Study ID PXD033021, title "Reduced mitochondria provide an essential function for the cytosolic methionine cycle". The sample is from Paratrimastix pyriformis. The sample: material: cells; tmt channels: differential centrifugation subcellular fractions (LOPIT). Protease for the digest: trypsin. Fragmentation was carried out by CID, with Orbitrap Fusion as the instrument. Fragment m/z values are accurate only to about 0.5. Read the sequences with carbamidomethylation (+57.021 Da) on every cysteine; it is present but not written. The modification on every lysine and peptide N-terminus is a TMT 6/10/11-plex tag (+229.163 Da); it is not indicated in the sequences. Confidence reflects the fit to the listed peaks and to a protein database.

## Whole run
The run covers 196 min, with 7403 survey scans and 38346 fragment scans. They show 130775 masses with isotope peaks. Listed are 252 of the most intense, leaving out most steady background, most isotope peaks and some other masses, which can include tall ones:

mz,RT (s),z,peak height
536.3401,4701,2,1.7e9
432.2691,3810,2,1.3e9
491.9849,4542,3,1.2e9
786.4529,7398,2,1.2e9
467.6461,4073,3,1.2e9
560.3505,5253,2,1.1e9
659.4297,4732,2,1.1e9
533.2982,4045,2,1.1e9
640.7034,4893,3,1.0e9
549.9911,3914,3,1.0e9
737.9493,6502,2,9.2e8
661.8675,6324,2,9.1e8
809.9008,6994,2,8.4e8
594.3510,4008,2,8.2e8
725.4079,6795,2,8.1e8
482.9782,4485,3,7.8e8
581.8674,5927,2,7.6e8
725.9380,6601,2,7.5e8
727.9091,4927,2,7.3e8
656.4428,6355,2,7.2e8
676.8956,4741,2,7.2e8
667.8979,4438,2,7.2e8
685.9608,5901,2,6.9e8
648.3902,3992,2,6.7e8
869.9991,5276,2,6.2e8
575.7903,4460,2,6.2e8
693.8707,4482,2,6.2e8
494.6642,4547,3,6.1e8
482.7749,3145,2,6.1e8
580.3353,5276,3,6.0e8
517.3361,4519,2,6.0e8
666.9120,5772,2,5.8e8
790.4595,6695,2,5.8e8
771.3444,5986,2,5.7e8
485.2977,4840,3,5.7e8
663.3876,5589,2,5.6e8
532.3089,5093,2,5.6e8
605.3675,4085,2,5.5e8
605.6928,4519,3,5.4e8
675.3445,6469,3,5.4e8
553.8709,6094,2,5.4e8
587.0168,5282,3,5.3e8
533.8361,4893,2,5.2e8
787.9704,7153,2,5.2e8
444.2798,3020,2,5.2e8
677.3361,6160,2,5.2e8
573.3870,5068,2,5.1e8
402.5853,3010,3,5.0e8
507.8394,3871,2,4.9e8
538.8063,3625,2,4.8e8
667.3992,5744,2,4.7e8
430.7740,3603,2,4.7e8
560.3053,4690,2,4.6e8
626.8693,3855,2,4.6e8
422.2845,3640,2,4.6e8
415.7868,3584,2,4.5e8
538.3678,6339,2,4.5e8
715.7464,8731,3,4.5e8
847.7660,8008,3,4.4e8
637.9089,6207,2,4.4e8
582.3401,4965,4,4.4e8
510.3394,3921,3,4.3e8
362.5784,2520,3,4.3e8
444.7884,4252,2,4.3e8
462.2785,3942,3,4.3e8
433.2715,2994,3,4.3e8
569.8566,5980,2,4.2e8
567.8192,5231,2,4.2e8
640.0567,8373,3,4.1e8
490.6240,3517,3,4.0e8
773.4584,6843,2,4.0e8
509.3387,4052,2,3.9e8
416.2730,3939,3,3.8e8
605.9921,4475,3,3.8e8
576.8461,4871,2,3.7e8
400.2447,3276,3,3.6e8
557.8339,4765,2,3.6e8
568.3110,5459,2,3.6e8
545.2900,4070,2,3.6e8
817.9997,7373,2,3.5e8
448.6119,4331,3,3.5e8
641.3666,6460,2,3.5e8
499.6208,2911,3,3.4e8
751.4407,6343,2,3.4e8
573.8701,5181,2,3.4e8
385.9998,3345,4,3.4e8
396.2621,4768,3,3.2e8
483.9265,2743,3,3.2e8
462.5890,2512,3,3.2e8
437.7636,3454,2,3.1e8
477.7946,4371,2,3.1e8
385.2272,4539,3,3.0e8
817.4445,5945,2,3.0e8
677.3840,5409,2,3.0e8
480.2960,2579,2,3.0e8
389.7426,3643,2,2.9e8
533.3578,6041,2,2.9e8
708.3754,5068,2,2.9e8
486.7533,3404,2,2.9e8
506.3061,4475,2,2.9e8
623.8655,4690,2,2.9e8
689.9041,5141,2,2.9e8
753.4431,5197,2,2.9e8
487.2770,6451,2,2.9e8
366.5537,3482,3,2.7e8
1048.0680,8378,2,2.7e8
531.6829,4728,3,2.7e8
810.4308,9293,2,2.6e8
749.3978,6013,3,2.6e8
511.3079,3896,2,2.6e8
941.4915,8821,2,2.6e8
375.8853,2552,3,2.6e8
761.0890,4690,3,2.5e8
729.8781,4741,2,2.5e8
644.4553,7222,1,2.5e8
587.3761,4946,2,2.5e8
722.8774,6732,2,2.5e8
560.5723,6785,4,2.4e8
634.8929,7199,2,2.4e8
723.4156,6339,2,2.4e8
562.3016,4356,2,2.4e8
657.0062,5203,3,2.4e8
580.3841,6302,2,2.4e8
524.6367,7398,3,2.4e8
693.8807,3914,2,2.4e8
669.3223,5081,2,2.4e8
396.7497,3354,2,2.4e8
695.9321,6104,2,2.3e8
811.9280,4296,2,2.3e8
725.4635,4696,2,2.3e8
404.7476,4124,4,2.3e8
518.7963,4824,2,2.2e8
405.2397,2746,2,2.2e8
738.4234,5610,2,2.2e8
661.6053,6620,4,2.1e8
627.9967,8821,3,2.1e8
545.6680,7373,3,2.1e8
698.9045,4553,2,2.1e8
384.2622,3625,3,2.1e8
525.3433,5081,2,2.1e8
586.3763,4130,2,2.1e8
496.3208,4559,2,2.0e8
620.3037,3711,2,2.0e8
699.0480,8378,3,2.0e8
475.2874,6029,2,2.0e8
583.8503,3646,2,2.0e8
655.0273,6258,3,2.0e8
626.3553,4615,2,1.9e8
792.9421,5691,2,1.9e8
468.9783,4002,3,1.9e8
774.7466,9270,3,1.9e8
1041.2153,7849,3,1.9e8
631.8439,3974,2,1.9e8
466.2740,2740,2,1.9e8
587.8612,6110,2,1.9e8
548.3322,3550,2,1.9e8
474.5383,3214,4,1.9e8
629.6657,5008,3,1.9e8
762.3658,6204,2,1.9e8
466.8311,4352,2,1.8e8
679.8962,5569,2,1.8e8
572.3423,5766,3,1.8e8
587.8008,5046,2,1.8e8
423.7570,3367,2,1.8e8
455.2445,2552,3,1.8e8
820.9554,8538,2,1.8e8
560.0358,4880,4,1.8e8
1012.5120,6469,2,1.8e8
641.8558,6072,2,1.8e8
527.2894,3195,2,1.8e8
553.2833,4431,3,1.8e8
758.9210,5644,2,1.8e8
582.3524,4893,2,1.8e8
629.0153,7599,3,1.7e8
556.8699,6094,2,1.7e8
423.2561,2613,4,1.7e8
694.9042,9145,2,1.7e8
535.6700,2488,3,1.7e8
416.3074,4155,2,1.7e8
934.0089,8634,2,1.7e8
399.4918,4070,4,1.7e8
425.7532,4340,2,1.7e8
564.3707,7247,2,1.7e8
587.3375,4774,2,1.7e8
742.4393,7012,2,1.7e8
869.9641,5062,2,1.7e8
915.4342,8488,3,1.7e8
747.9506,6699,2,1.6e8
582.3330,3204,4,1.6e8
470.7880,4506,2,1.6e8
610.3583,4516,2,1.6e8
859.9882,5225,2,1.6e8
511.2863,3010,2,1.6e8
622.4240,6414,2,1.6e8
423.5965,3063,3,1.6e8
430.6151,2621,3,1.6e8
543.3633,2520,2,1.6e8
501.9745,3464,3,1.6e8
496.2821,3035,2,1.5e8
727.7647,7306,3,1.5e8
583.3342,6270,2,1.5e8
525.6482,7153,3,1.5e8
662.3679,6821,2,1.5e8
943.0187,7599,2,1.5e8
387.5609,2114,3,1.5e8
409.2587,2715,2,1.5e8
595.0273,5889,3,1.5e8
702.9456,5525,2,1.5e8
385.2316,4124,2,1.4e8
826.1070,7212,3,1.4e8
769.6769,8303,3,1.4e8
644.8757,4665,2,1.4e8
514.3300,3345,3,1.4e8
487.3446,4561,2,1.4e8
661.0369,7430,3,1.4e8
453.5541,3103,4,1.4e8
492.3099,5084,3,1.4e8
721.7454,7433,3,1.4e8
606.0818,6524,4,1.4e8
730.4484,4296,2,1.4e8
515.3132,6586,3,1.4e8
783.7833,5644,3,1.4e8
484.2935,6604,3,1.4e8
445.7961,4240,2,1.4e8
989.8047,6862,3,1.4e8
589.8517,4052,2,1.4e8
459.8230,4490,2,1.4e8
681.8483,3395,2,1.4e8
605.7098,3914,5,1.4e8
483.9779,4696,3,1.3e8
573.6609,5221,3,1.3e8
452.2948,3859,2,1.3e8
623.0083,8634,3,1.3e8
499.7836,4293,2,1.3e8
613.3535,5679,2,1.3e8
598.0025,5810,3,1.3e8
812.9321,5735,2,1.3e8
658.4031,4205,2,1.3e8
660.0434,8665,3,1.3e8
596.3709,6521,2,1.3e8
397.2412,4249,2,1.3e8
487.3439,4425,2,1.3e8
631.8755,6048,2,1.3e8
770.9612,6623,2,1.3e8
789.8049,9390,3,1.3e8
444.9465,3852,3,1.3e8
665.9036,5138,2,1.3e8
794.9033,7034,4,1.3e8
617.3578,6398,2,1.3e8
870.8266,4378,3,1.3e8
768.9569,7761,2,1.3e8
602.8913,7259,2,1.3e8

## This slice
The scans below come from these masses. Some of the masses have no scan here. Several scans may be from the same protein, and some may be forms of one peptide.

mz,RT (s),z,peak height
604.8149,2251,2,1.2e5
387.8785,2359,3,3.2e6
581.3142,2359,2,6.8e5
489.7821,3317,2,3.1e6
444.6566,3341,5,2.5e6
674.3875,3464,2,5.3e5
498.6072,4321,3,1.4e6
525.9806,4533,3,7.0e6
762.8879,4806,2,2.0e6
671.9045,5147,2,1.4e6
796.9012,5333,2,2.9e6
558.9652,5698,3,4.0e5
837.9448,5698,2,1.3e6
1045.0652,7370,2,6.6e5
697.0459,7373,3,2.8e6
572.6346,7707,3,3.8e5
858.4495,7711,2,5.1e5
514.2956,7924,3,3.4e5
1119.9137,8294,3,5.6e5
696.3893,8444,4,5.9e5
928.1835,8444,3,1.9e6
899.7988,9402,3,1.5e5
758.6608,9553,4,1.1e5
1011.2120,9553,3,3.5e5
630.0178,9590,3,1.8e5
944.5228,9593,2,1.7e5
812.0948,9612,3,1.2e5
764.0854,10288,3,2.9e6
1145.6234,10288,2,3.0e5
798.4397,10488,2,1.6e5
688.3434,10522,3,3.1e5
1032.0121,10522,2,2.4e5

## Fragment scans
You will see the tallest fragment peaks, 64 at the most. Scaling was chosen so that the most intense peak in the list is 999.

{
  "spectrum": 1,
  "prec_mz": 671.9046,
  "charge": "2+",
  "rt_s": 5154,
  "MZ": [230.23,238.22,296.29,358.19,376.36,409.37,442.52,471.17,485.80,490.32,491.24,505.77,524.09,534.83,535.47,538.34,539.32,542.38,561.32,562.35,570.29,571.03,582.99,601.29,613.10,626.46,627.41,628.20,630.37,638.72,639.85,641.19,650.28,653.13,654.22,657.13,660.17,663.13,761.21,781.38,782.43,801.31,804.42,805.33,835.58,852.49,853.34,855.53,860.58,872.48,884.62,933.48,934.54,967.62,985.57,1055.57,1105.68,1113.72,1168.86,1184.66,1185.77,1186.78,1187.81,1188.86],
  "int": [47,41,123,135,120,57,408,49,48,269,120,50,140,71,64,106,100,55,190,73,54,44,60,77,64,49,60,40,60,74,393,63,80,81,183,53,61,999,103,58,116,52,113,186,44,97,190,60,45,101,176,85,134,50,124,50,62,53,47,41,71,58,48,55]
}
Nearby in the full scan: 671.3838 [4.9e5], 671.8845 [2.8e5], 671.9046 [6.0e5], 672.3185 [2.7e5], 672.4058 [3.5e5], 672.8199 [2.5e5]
Peak assignments: y9 (801.31); y10 +A (872.48); y11 +L (985.57); b1 +Q (358.19); b2 +L (471.17); b3 +A (542.38); b10 (1055.57); b11 +L (1168.86); y10-NH3 (855.53); b7-H2O (852.49); p-H2O++ (663.13)
Likeliest peptide: QLAAGSLGGALR
Estimated confidence: uncertain, 55%
Close rivals: QVLEREALR (outside chance, 20%); other (outside chance, 25%)
Source protein: WD40 repeat (PAPYR_7500, A0ABQ8UCV6), if the peptide is right

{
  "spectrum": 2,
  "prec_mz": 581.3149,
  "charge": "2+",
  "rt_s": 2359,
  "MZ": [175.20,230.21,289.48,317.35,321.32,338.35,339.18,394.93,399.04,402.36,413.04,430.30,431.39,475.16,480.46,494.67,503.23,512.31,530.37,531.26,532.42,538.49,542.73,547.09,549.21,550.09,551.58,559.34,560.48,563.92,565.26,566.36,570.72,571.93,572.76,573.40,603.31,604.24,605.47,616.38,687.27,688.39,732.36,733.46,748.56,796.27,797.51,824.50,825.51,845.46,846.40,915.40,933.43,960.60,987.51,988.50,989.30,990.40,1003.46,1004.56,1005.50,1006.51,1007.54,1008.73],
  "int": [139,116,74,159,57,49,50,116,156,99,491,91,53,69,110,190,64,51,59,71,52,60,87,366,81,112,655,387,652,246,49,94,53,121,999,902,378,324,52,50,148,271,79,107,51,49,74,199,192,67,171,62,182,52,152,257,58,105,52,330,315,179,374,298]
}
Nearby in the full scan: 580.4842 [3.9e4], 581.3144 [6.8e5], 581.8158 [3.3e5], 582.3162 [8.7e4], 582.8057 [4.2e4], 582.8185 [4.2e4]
Peak assignments: y1 +R (175.20); y3 +HY (475.16); y5 +GA (603.31); y6 +E (732.36); y7 +L (845.46); b1 +S (317.35); b2 +L (430.30); b3 +E (559.34); b4 +G (616.38); b5 +A (687.27); b6 +H (824.50); b7 +Y (987.51); a2 (402.36); a3 (531.26); p-H2O++ (572.76)
Likeliest peptide: SLEGAHYR
Estimated confidence: secure, 99%
Source protein: Long chain acyl-CoA synthetase 7 (PAPYR_3530, A0ABQ8UMS4)

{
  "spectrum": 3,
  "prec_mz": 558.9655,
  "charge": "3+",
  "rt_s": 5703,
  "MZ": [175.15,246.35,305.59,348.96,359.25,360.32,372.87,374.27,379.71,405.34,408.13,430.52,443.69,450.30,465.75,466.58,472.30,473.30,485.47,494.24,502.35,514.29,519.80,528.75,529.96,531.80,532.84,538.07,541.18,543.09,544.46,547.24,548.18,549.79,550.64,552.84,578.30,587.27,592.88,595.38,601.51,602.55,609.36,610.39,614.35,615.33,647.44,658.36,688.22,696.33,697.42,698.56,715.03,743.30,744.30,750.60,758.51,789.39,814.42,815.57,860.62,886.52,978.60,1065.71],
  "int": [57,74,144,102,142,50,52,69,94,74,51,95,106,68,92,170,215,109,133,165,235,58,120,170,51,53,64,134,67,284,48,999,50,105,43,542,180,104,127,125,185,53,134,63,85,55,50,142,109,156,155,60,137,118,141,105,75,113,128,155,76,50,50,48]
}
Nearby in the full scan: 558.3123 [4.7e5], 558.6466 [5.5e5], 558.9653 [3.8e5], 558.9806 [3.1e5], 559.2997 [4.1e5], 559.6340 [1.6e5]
Peak assignments: y1 +R (175.15); y2 +A (246.35); y3 +Q (374.27); y4 +Q (502.35); y5 +V (601.51); y7 +TS (789.39); y9++ +YQ (541.18); b3 +FFA (595.38); b4 +Y (758.51); b5 +Q (886.52); b6++ +T (494.24); b7++ +S (538.07); b8++ +V (587.27); y8-H2O++ (450.30); y9-H2O++ (531.80); p-H2O+++ (552.84); y5 isotope (602.55)
Likeliest peptide: FFAYQTSVQQAR
Estimated confidence: secure, 99%
Source protein: PARP catalytic domain-containing protein (PAPYR_2621, A0ABQ8UPR1)

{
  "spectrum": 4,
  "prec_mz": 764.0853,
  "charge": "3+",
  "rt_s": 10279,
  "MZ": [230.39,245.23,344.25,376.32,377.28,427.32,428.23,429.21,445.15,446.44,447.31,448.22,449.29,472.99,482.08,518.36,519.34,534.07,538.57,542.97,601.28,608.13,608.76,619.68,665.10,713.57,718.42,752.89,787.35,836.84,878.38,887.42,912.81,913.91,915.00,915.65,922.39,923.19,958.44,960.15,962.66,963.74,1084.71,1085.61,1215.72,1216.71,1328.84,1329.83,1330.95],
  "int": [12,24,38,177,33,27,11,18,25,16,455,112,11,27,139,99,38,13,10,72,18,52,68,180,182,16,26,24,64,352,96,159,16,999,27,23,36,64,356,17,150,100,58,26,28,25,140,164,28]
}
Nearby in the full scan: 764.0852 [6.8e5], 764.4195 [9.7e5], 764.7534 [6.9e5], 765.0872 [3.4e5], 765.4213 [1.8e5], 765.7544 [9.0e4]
Peak assignments: y1 +K (376.32); y2 +A (447.31); y3 +A (518.36); y4 +T (619.68); y5 +V (718.42); y7 +PF (962.66); y7++ (482.08); b7 (1084.71); b8 +M (1215.72); b9 +L (1328.84); b9++ (665.10); b12++ +PFV (836.84); b13++ +T (887.42); b14++ +A (922.39); b15++ +A (958.44); b14-H2O++ (913.91); y1 isotope (377.28); y2 isotope (448.22); y3 isotope (519.34); y7 isotope (963.74); b7 isotope (1085.61); b8 isotope (1216.71)
Likeliest peptide: IFFCTADMLPFVTAAK
Estimated confidence: secure, 99%
Source protein: Long chain acyl-CoA synthetase 7 (PAPYR_3530, A0ABQ8UMS4)

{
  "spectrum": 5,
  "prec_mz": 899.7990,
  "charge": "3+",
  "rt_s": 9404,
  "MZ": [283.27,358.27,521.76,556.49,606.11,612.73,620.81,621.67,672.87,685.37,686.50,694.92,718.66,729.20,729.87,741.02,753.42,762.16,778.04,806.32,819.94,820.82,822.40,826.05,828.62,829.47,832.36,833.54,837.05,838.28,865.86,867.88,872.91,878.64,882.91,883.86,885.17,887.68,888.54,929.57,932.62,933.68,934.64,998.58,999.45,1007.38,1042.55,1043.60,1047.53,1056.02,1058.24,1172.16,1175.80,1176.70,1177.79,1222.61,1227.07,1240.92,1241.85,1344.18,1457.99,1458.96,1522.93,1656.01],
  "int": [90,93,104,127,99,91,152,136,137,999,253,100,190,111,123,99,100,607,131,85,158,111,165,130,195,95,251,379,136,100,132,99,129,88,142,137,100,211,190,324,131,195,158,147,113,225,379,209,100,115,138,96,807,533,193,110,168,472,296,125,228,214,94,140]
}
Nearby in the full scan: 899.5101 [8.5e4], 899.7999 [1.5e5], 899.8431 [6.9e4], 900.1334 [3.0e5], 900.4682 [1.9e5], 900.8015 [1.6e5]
Peak assignments: y5 (685.37); y6 +F (832.36); y8 +PL (1042.55); y10 +PT (1240.92); y10++ (620.81); y13 +PAN (1522.93); y13++ (762.16); y14++ +Q (826.05); b4 (718.66); b5 +D (833.54); b6 +V (932.62); b8 +DQ (1175.80); b11 +PAN (1457.99); b11++ (729.87); b12++ +P (778.04); b13 +T (1656.01); b13++ (828.62); b16++ +PLF (1007.38); b17++ +P (1056.02); y5 isotope (686.50); y8 isotope (1043.60); b8 isotope (1176.70); y10 isotope (1241.85); b11 isotope (1458.96)
Likeliest peptide: DFIIDVDQPANPTPLFPSYYR
Estimated confidence: secure, 99%
Source protein: Substrate of the Dot/Icm secretion system (PAPYR_10111, A0ABQ8U6Q5)

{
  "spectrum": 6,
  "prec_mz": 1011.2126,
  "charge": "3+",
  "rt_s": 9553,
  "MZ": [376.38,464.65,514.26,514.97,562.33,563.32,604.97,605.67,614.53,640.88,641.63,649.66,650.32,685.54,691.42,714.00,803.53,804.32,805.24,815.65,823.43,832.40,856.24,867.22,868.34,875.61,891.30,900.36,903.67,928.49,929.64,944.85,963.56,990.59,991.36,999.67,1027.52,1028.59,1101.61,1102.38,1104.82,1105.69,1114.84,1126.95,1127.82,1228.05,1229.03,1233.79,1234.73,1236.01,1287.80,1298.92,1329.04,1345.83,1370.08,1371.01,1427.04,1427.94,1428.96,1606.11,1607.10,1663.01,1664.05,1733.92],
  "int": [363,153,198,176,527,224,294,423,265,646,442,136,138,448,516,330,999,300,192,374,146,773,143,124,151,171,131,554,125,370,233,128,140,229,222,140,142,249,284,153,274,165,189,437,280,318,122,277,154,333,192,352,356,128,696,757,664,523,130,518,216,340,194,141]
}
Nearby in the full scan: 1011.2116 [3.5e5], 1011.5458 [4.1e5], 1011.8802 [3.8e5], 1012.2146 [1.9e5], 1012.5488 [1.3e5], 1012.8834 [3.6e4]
Peak assignments: y1 +K (376.38); y2 +W (562.33); y3 +E (691.42); y5 +AL (875.61); y6 +D (990.59); y7 +N (1104.82); y8 +E (1233.79); y11 +PQF (1606.11); y11++ (803.53); y12 +G (1663.01); y12++ (832.40); y13 +A (1733.92); b5 (815.65); b6 +I (928.49); b8 +VV (1126.95); b9 +T (1228.05); b10 +A (1298.92); b10++ (650.32); b11 +A (1370.08); b11++ (685.54); b12 +G (1427.04); b12++ (714.00); b15++ +PQF (900.36); b19++ (1114.84); b21++ +LE (1236.01); b22++ +W (1329.04); y15-H2O++ (944.85); b15-H2O++ (891.30); y2 isotope (563.32); b6 isotope (929.64); y7 isotope (1105.69); b8 isotope (1127.82); b9 isotope (1229.03); y8 isotope (1234.73); b12 isotope (1427.94); y11 isotope (1607.10); y12 isotope (1664.05)
Likeliest peptide: PYPEVIVVTAAGPQFENDALEWK
Estimated confidence: secure, 99%
Source protein: Substrate of the Dot/Icm secretion system (PAPYR_10111, A0ABQ8U6Q5)

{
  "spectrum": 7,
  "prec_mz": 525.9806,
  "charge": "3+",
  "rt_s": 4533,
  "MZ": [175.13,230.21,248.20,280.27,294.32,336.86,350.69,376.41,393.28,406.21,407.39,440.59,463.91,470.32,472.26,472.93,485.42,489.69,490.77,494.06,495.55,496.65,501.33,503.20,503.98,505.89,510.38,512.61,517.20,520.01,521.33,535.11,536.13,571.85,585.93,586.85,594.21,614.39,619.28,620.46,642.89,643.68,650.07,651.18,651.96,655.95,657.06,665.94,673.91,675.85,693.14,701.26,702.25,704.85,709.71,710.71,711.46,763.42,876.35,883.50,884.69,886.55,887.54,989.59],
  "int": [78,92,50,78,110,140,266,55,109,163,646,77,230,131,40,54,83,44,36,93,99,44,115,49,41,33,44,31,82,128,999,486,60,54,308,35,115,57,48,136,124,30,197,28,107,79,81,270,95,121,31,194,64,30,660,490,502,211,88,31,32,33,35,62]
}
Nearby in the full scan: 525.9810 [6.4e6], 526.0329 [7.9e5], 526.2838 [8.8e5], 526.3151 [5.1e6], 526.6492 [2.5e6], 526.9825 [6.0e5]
Peak assignments: y1 +R (175.13); y3 +CA (406.21); y4 +E (535.11); y5 +D (650.07); y6 +L (763.42); y7 +L (876.35); y8 +L (989.59); y8++ (495.55); b1++ +K (294.32); b2++ +L (350.69); b3++ +L (407.39); b4++ +L (463.91); b5++ +D (521.33); b6++ +E (585.93); b7++ +C (665.94); b8++ +A (701.26); y4-H2O (517.20); b7-H2O++ (657.06); p-H2O+++ (520.01); y4 isotope (536.13); y5 isotope (651.18)
Likeliest peptide: KLLLDECAR
Estimated confidence: secure, 99%
Source protein: Long chain acyl-CoA synthetase 7 (PAPYR_3530, A0ABQ8UMS4)

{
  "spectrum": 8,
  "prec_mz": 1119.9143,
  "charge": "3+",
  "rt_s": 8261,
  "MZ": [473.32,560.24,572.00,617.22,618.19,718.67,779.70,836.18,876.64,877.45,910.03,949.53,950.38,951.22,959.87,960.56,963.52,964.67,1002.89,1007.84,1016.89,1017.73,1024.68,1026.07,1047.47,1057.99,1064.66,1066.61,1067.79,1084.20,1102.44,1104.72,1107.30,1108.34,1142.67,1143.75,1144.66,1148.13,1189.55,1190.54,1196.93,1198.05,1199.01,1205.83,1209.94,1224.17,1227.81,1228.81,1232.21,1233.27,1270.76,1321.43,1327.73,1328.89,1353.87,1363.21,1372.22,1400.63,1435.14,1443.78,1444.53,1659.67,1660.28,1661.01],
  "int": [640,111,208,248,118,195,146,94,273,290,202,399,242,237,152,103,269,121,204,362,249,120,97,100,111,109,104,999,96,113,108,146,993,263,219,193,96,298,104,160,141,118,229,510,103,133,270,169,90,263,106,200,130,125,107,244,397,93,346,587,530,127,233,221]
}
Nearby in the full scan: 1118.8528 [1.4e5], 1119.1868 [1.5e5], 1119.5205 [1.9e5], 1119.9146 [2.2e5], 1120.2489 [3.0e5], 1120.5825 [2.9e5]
Peak assignments: y2 +PK (473.32); y3 +S (560.24); y4 +G (617.22); y5 +T (718.67); y7 +GT (876.64); y8 +S (963.52); y10 +YT (1227.81); y27+++ (1024.68); b7 (949.53); b11 (1327.73); b13++ +DD (779.70); b16++ +LFT (959.87); b17++ +I (1016.89); y9-NH3 (1047.47); y9 or y18++ (1064.66); y4 isotope (618.19); b7 isotope (950.38); y8 isotope (964.67); y10 isotope (1228.81); b11 isotope (1328.89)
Likeliest peptide: GHPVDDVPPSPDDLFTIVYTSGTTGSPK
Estimated confidence: secure, 99%
Source protein: Long chain acyl-CoA synthetase 7 (PAPYR_3530, A0ABQ8UMS4)

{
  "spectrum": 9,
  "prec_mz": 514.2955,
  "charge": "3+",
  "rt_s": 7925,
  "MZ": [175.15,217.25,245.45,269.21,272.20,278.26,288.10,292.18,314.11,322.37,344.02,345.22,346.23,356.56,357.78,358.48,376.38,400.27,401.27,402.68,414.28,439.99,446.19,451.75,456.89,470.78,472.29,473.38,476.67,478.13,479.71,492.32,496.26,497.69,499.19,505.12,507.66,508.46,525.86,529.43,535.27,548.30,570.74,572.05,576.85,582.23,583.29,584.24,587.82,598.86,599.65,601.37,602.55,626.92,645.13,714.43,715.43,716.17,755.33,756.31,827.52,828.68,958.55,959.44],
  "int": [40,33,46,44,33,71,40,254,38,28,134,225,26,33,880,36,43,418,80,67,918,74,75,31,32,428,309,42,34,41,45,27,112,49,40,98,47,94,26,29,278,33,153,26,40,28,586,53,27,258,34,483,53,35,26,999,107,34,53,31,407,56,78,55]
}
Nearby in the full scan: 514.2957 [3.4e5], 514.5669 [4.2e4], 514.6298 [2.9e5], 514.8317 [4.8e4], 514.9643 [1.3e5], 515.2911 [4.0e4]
Peak assignments: y1 +K (376.38); y6 (827.52); y6++ (414.28); y7++ +L (470.78); b2 +NQ (472.29); b3 +E (601.37); b4 +L (714.43); y8++ or b8++ (535.27); b9++ or b3-H2O (583.29); p-H2O+++ (508.46); b3 isotope (602.55); b4 isotope (715.43); y6 isotope (828.68)
Likeliest peptide: NQELPADAPK
Estimated confidence: probable, 95%
Source protein: Substrate of the Dot/Icm secretion system (PAPYR_10111, A0ABQ8U6Q5)

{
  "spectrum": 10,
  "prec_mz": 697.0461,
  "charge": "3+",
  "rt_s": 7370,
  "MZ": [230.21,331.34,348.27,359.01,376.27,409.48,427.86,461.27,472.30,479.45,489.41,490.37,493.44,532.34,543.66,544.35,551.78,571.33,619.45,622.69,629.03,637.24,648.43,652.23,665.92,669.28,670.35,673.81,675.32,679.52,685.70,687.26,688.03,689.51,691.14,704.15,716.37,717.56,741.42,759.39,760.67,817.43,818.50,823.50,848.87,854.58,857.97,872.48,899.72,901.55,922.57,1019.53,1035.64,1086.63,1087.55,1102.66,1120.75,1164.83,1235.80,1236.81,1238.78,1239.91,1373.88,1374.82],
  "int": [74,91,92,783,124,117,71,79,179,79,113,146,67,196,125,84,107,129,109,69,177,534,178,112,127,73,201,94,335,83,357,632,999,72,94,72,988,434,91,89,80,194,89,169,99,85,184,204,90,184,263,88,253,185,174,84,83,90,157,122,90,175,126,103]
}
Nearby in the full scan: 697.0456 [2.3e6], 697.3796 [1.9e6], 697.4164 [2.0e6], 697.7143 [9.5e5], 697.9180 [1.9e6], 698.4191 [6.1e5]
Peak assignments: y1 +K (376.27); y2 +N (490.37); y3 +E (619.45); y4 +P (716.37); y4++ (359.01); y5 +T (817.43); y5++ (409.48); b4 (670.35); b7++ +SAE (479.45); b8 +E (1086.63); b8++ (543.66); b9++ +W (637.24); b10 +T (1373.88); b10++ (687.26); y2-H2O (472.30); p-H2O+++ (691.14); y4 isotope (717.56); y5 isotope (818.50); b10 isotope (1374.82)
Likeliest peptide: DLVISAEEWTPENK
Estimated confidence: secure, 98%
Source protein: Long chain acyl-CoA synthetase 7 (PAPYR_3530, A0ABQ8UMS4)

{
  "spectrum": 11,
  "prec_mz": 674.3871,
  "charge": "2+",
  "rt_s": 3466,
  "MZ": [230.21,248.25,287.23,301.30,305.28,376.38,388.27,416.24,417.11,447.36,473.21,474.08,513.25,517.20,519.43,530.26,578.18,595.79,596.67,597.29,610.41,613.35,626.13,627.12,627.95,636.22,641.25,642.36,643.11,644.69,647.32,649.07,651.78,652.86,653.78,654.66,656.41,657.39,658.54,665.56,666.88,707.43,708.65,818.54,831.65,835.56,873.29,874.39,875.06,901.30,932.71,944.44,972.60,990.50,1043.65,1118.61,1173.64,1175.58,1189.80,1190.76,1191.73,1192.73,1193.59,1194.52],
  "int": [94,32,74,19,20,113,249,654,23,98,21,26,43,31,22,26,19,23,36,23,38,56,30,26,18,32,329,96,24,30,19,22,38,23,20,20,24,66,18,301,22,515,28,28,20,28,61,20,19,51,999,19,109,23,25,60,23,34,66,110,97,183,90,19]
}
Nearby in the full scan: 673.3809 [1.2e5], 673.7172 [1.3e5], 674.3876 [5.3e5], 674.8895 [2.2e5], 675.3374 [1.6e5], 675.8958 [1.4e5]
Peak assignments: y1 +K (376.38); y2 +A (447.36); y3 +Y (610.41); y4 +P (707.43); y5 +Q (835.56); y6 +P (932.71); b1 +G (287.23); b2 +E (416.24); b3 +P (513.25); b4 +Q (641.25); b6 +PY (901.30); b7 +A (972.60); y5-NH3 (818.54); y7-H2O (1043.65); a2 (388.27); a4 (613.35); p-H2O++ (665.56); b2 isotope (417.11); b4 isotope (642.36)
Likeliest peptide: GEPQPYAK
Estimated confidence: secure, 99%
Source protein: Substrate of the Dot/Icm secretion system (PAPYR_10111, A0ABQ8U6Q5)

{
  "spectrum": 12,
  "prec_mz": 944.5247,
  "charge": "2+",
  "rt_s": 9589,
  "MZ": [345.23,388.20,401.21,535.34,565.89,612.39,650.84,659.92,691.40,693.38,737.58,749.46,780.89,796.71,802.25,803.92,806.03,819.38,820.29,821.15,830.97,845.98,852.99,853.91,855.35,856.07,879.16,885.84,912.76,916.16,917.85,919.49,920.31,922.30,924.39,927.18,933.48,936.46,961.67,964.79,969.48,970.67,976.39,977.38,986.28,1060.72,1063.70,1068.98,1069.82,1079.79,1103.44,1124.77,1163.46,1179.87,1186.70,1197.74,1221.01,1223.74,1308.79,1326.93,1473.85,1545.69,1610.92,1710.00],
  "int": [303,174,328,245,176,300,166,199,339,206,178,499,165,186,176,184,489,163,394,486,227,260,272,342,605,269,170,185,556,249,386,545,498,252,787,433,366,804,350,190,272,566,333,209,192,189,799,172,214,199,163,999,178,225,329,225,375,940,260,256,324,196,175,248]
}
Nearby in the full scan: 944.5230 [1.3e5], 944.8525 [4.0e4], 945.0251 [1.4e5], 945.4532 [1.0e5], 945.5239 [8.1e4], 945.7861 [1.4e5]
Peak assignments: y3 +LLR (401.21); y8 (912.76); y9 +G (969.48); y11 +EV (1197.74); b1 +D (345.23); b4 +AFQ (691.40); b5 +E (820.29); b6 +V (919.49); b7 +G (976.39); b9 +PL (1186.70); y12-NH3 (1308.79); b5-H2O (802.25); a2 (388.20); a3 (535.34); p-NH3++ (936.46); b7 isotope (977.38)
Likeliest peptide: DAFQEVGPLVSDLLR
Estimated confidence: secure, 99%
Source protein: WD40 repeat (PAPYR_7500, A0ABQ8UCV6)

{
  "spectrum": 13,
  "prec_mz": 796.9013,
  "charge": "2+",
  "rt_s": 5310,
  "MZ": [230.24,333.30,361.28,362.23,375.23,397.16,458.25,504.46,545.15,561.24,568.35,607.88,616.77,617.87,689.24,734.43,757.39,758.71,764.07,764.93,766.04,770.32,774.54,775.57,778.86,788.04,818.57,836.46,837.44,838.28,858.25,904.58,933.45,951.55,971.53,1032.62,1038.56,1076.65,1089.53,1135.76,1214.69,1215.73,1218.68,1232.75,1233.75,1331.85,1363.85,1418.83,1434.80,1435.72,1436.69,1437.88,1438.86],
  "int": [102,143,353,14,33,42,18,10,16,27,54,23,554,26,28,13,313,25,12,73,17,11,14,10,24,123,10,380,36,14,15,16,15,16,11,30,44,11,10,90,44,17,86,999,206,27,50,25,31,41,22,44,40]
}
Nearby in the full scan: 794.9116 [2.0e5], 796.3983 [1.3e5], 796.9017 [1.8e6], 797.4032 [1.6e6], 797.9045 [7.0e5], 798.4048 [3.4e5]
Peak assignments: y3 +ISR (375.23); y5 +GE (561.24); y6 +Q (689.24); y7 +F (836.46); y9 +SD (1038.56); y10 +P (1135.76); y10++ (568.35); y11 +P (1232.75); y11++ (616.77); b1 +M (361.28); b5 (757.39); b6 +F (904.58); b7 +Q (1032.62); b9 +GE (1218.68); b10 +I (1331.85); b11 +S (1418.83); y11-H2O (1214.69); y11-H2O++ (607.88); a1 (333.30); p-H2O++ (788.04); b1 isotope (362.23); y7 isotope (837.44); y11 isotope (1233.75)
Likeliest peptide: MPPSDFQGEISR
Estimated confidence: secure, 99%
Source protein: Long chain acyl-CoA synthetase 7 (PAPYR_3530, A0ABQ8UMS4)

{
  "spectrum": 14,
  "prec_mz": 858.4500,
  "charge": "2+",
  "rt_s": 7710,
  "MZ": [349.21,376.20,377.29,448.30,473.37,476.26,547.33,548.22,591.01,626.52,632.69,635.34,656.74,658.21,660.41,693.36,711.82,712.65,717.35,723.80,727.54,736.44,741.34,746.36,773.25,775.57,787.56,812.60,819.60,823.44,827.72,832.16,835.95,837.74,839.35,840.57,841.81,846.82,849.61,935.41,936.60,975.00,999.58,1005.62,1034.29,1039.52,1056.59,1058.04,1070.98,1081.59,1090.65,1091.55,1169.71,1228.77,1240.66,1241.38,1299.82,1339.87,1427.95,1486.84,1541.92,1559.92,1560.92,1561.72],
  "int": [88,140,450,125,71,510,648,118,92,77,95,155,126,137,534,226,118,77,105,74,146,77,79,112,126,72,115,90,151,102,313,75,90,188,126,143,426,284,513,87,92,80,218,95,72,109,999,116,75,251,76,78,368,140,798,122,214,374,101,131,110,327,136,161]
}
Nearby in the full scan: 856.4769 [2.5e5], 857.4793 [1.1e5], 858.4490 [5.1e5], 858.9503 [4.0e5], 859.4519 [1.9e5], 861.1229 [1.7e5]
Peak assignments: y5 (635.34); y7 +GF (839.35); y8 +C (999.58); y9 +G (1056.59); y10 +I (1169.71); y11 +A (1240.66); y12 +V (1339.87); b1 +F (377.29); b2 +V (476.26); b3 +A (547.33); b4 +I (660.41); b5 +G (717.35); b8 +CGF (1081.59); b9 +F (1228.77); b10 +A (1299.82); b11 +Q (1427.95); b12 +N (1541.92); y9-NH3 (1039.52); a1 (349.21); a2 (448.30); p-H2O++ (849.61); b3 isotope (548.22)
Likeliest peptide: FVAIGCGFFAQNR
Estimated confidence: secure, 99%
Source protein: Substrate of the Dot/Icm secretion system (PAPYR_10111, A0ABQ8U6Q5)

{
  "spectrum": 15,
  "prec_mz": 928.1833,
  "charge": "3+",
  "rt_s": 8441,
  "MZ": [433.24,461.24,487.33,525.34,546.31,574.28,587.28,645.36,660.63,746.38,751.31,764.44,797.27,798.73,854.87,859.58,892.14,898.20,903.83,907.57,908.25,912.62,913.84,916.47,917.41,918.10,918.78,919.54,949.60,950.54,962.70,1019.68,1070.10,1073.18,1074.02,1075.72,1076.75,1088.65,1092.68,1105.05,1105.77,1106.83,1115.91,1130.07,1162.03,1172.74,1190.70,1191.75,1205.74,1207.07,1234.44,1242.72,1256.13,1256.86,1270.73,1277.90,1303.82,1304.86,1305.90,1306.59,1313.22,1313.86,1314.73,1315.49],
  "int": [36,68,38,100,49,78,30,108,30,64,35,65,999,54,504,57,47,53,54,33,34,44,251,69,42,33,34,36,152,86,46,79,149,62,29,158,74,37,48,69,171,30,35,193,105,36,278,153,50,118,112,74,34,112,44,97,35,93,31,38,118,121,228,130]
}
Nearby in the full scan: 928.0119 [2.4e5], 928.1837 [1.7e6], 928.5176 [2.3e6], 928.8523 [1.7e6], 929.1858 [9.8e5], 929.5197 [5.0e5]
Peak assignments: y5 (525.34); y9 (949.60); y10 +R (1105.77); y12++ +TL (660.63); y14++ +LC (797.27); y15++ +D (854.87); y17++ +TD (962.70); y20++ +ATL (1105.05); y21++ +I (1162.03); b3 +SGS (461.24); b4 +I (574.28); b5 +A (645.36); b6 +T (746.38); b7 +L (859.58); b9 +TD (1075.72); b10 +D (1190.70); b11 +L (1303.82); b18++ (1073.18); b19++ +I (1130.07); b21++ +PG (1207.07); b23++ +VP (1304.86); y10-NH3 (1088.65); a3 (433.24); y9 isotope (950.54); b9 isotope (1076.75); y10 isotope (1106.83); b10 isotope (1191.75)
Likeliest peptide: SGSIATLTDDLCTLRPTIIPGVPR
Estimated confidence: secure, 99%
Source protein: Long chain acyl-CoA synthetase 7 (PAPYR_3530, A0ABQ8UMS4)

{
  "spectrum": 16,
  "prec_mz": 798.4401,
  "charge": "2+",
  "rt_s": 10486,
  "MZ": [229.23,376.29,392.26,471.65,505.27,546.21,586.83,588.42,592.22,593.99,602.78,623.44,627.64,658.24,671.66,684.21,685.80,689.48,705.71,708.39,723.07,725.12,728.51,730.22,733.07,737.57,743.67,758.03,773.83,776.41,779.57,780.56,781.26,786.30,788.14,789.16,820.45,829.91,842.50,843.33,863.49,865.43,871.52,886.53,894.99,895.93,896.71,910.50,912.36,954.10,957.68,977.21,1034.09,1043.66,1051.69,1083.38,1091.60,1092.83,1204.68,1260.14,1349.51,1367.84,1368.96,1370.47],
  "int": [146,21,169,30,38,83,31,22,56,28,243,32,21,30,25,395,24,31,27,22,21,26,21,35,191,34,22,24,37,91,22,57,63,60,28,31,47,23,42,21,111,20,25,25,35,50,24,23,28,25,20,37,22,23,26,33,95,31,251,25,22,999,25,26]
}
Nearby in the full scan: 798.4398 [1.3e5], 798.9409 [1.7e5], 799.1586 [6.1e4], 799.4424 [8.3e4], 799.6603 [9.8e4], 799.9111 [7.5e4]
Peak assignments: y2 +PL (229.23); y3 +Y (392.26); y7 (820.45); b6 (776.41); b7 +S (863.49); b10 +PML (1204.68); b11 +Y (1367.84); y10 or b9 (1091.60); b11 isotope (1368.96)
Likeliest peptide: FGAGTLSPMLYPL
Estimated confidence: secure, 99%
Source protein: Substrate of the Dot/Icm secretion system (PAPYR_10111, A0ABQ8U6Q5)

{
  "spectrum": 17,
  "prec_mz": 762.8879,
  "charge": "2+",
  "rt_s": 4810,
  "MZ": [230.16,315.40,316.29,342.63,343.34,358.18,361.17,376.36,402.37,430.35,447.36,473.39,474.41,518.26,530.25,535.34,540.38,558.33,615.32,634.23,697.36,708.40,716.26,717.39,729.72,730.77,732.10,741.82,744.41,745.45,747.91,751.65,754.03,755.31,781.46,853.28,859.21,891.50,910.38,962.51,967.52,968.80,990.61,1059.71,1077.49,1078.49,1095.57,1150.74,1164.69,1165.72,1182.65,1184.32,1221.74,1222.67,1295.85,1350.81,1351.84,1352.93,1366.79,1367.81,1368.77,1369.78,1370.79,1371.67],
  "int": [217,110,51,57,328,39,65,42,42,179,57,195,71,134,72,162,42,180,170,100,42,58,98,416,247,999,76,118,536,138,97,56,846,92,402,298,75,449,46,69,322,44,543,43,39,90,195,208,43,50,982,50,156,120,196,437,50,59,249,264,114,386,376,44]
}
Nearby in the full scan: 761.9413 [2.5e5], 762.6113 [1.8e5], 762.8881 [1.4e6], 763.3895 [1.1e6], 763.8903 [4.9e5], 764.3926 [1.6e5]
Peak assignments: y4 (535.34); y5 +V (634.23); y6 +F (781.46); y7 +E (910.38); y8 +G (967.52); y9 +Q (1095.57); y10 +S (1182.65); b1 +L (343.34); b2 +S (430.35); b3 +Q (558.33); b4 +G (615.32); b5 +E (744.41); b6 +F (891.50); b7 +V (990.61); b8 +C (1150.74); b9 +A (1221.74); b10 +E (1350.81); y3-NH3 (358.18); y4-NH3 (518.26); y9-H2O (1077.49); y9-NH3 (1078.49); y10-H2O (1164.69); b3-H2O (540.38); a1 (315.40); a2 (402.37); p-H2O++ (754.03); b5 isotope (745.45); b9 isotope (1222.67); b10 isotope (1351.84)
Likeliest peptide: LSQGEFVCAER
Estimated confidence: secure, 99%
Source protein: Long chain acyl-CoA synthetase 7 (PAPYR_3530, A0ABQ8UMS4)

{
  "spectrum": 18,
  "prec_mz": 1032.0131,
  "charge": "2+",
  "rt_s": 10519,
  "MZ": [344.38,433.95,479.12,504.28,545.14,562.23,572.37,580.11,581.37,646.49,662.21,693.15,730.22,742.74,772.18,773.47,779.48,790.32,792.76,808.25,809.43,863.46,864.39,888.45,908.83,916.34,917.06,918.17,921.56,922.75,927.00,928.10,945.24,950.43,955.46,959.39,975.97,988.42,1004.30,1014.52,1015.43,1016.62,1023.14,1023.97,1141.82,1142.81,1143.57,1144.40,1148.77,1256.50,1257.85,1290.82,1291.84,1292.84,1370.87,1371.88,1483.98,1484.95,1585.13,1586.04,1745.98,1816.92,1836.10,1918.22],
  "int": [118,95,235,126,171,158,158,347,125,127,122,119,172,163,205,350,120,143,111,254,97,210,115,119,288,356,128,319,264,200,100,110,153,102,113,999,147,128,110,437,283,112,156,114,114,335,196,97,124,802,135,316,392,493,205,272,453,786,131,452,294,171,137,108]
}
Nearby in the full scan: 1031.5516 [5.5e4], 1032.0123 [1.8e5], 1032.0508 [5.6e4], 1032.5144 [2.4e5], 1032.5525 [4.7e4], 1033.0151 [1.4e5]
Peak assignments: y4 (479.12); y5 +T (580.11); y6 +I (693.15); y7 +D (808.25); y8 +L (921.56); b1 +N (344.38); b2 +C (504.28); b4 +PE (730.22); b5 +W (916.34); b7 +LI (1142.81); b9 +LD (1370.87); b10 +I (1483.98); y5-H2O (562.23); y7-H2O (790.32); a5 (888.45); p-H2O++ (1023.14); y7 isotope (809.43); y8 isotope (922.75)
Likeliest peptide: NCPEWLILDITCATQ
Estimated confidence: secure, 99%
Source protein: Long chain acyl-CoA synthetase 7 (PAPYR_3530, A0ABQ8UMS4)

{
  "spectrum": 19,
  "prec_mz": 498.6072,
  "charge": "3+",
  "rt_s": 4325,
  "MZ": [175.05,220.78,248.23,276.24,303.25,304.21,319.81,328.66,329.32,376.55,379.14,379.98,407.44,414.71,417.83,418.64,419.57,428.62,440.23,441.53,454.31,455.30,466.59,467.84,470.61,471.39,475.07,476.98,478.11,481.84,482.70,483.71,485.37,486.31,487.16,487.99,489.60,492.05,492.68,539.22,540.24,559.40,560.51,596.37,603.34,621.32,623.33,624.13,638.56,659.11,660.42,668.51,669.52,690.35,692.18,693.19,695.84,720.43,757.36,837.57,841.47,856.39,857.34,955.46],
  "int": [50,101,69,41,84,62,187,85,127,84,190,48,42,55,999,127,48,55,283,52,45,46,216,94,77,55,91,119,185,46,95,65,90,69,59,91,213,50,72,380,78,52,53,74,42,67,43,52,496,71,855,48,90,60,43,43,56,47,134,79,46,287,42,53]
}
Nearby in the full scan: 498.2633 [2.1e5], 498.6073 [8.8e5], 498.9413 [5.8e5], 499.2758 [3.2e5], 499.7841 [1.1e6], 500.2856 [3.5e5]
Peak assignments: y1 +R (175.05); y2 +Q (303.25); y3 +H (440.23); y3++ (220.78); y4 +V (539.22); y5 +V (638.56); y5++ (319.81); y7++ +PV (417.83); y8++ +D (475.07); b4 (757.36); b4++ (379.14); b5 +V (856.39); b6 +V (955.46); b6++ (478.11); b8++ +VH (596.37); b9++ or b3 (660.42); y4 isotope (540.24); b5 isotope (857.34)
Likeliest peptide: WEDPVVVHQR
Estimated confidence: secure, 99%
Source protein: WD40 repeat (PAPYR_7500, A0ABQ8UCV6)

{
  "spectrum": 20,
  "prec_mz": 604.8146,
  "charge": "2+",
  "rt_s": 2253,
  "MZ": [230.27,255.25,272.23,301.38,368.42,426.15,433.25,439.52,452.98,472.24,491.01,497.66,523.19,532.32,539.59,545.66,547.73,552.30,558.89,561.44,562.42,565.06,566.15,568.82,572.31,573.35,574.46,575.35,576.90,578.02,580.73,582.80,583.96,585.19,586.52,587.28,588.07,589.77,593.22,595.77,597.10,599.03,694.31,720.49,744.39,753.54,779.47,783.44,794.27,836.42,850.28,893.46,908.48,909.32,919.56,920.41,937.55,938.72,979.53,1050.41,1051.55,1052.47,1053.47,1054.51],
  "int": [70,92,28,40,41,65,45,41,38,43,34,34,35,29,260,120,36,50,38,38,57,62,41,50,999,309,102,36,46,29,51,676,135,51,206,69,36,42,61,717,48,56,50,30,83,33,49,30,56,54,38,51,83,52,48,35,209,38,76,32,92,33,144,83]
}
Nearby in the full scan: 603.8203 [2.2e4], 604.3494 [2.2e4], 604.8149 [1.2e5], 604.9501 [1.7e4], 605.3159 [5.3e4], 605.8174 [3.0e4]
Peak assignments: y2 +PR (272.23); y9 (908.48); b1 +A (301.38); b3 +NG (472.24); b6 +YGS (779.47); b7 +G (836.42); b8 +T (937.55); y2-NH3 (255.25); b8-H2O (919.56); p-H2O++ (595.77); y9 isotope (909.32); b8 isotope (938.72)
Likeliest peptide: ANGYGSGTPR
Estimated confidence: secure, 99%
Source protein: PARP catalytic domain-containing protein (PAPYR_2621, A0ABQ8UPR1)

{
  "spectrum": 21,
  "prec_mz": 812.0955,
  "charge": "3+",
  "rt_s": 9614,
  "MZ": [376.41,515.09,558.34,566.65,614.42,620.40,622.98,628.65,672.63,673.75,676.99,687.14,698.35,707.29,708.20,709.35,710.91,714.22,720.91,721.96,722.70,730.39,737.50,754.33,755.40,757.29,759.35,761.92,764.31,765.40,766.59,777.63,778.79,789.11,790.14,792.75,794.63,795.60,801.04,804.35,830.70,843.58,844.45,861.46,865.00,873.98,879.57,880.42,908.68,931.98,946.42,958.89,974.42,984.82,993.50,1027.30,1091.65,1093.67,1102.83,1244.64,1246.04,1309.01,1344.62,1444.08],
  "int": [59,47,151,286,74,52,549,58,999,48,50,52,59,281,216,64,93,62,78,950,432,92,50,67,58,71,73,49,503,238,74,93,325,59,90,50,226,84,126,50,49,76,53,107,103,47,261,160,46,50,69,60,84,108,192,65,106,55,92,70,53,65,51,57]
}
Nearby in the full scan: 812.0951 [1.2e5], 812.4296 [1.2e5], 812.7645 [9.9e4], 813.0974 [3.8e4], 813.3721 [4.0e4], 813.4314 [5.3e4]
Peak assignments: y6 (707.29); y7 +G (764.31); y8 +D (879.57); y10 +VL (1091.65); b4 (558.34); b9++ (566.65); b10 +I (1244.64); b10++ (622.98); b11++ +V (672.63); b12++ +V (721.96); b13++ +L (778.79); b17++ (993.50); y8-H2O (861.46); y9-H2O (974.42); y7 isotope (765.40); y8 isotope (880.42)
Likeliest peptide: ASGLPSLEFIVVLDGPCAM(+15.99)GR
Estimated confidence: probable, 90%
Source protein: Long chain acyl-CoA synthetase 7 (PAPYR_3530, A0ABQ8UMS4)

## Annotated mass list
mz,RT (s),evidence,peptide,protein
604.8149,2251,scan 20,ANGYGSGTPR,PARP catalytic domain-containing protein (A0ABQ8UPR1)
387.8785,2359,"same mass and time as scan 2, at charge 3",SLEGAHYR,Long chain acyl-CoA synthetase 7 (A0ABQ8UMS4)
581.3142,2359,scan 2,SLEGAHYR,Long chain acyl-CoA synthetase 7 (A0ABQ8UMS4)
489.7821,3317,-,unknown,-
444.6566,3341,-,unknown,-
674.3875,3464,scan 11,GEPQPYAK,Substrate of the Dot/Icm secretion system (A0ABQ8U6Q5)
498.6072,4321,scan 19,WEDPVVVHQR,WD40 repeat (A0ABQ8UCV6)
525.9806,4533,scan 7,KLLLDECAR,Long chain acyl-CoA synthetase 7 (A0ABQ8UMS4)
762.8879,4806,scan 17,LSQGEFVCAER,Long chain acyl-CoA synthetase 7 (A0ABQ8UMS4)
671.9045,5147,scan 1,QLAAGSLGGALR (uncertain),"WD40 repeat (A0ABQ8UCV6), if the peptide is right"
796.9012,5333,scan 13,MPPSDFQGEISR,Long chain acyl-CoA synthetase 7 (A0ABQ8UMS4)
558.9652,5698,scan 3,FFAYQTSVQQAR,PARP catalytic domain-containing protein (A0ABQ8UPR1)
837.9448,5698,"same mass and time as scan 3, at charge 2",FFAYQTSVQQAR,PARP catalytic domain-containing protein (A0ABQ8UPR1)
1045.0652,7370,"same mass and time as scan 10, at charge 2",DLVISAEEWTPENK,Long chain acyl-CoA synthetase 7 (A0ABQ8UMS4)
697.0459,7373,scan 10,DLVISAEEWTPENK,Long chain acyl-CoA synthetase 7 (A0ABQ8UMS4)
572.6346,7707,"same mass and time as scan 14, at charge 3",FVAIGCGFFAQNR,Substrate of the Dot/Icm secretion system (A0ABQ8U6Q5)
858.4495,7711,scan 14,FVAIGCGFFAQNR,Substrate of the Dot/Icm secretion system (A0ABQ8U6Q5)
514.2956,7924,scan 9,NQELPADAPK,Substrate of the Dot/Icm secretion system (A0ABQ8U6Q5)
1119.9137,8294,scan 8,GHPVDDVPPSPDDLFTIVYTSGTTGSPK,Long chain acyl-CoA synthetase 7 (A0ABQ8UMS4)
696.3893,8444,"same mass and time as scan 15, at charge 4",SGSIATLTDDLCTLRPTIIPGVPR,Long chain acyl-CoA synthetase 7 (A0ABQ8UMS4)
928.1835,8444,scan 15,SGSIATLTDDLCTLRPTIIPGVPR,Long chain acyl-CoA synthetase 7 (A0ABQ8UMS4)
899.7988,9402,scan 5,DFIIDVDQPANPTPLFPSYYR,Substrate of the Dot/Icm secretion system (A0ABQ8U6Q5)
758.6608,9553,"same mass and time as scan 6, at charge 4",PYPEVIVVTAAGPQFENDALEWK,Substrate of the Dot/Icm secretion system (A0ABQ8U6Q5)
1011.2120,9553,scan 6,PYPEVIVVTAAGPQFENDALEWK,Substrate of the Dot/Icm secretion system (A0ABQ8U6Q5)
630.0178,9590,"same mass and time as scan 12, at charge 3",DAFQEVGPLVSDLLR,WD40 repeat (A0ABQ8UCV6)
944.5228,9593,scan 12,DAFQEVGPLVSDLLR,WD40 repeat (A0ABQ8UCV6)
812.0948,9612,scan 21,ASGLPSLEFIVVLDGPCAM(+15.99)GR,Long chain acyl-CoA synthetase 7 (A0ABQ8UMS4)
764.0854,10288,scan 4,IFFCTADMLPFVTAAK,Long chain acyl-CoA synthetase 7 (A0ABQ8UMS4)
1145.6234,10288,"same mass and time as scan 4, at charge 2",IFFCTADMLPFVTAAK,Long chain acyl-CoA synthetase 7 (A0ABQ8UMS4)
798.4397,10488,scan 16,FGAGTLSPMLYPL,Substrate of the Dot/Icm secretion system (A0ABQ8U6Q5)
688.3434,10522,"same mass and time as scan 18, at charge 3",NCPEWLILDITCATQ,Long chain acyl-CoA synthetase 7 (A0ABQ8UMS4)
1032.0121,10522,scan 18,NCPEWLILDITCATQ,Long chain acyl-CoA synthetase 7 (A0ABQ8UMS4)

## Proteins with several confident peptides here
- Scans 2, 4, 7, 8, 10, 13, 15, 17, 18 and 21: 10 peptides of Long chain acyl-CoA synthetase 7 (PAPYR_3530, A0ABQ8UMS4). These scans cover residues 111-125, 152-196, 206-233, 293-316, 557-567, 627-638, 652-660 and 677-690 of its 1766 residues.
- Scans 3 and 20: 2 peptides of PARP catalytic domain-containing protein (PAPYR_2621, A0ABQ8UPR1). These scans cover residues 545-556 and 629-638 of its 700 residues.
- Scans 5, 6, 9, 11, 14 and 16: 6 peptides of Substrate of the Dot/Icm secretion system (PAPYR_10111, A0ABQ8U6Q5). These scans cover residues 136-187, 282-291, 298-310 and 312-324 of its 450 residues.
- Scans 12 and 19: 2 peptides of WD40 repeat (PAPYR_7500, A0ABQ8UCV6). These scans cover residues 225-234 and 702-716 of its 737 residues. Scan 1 may belong here too.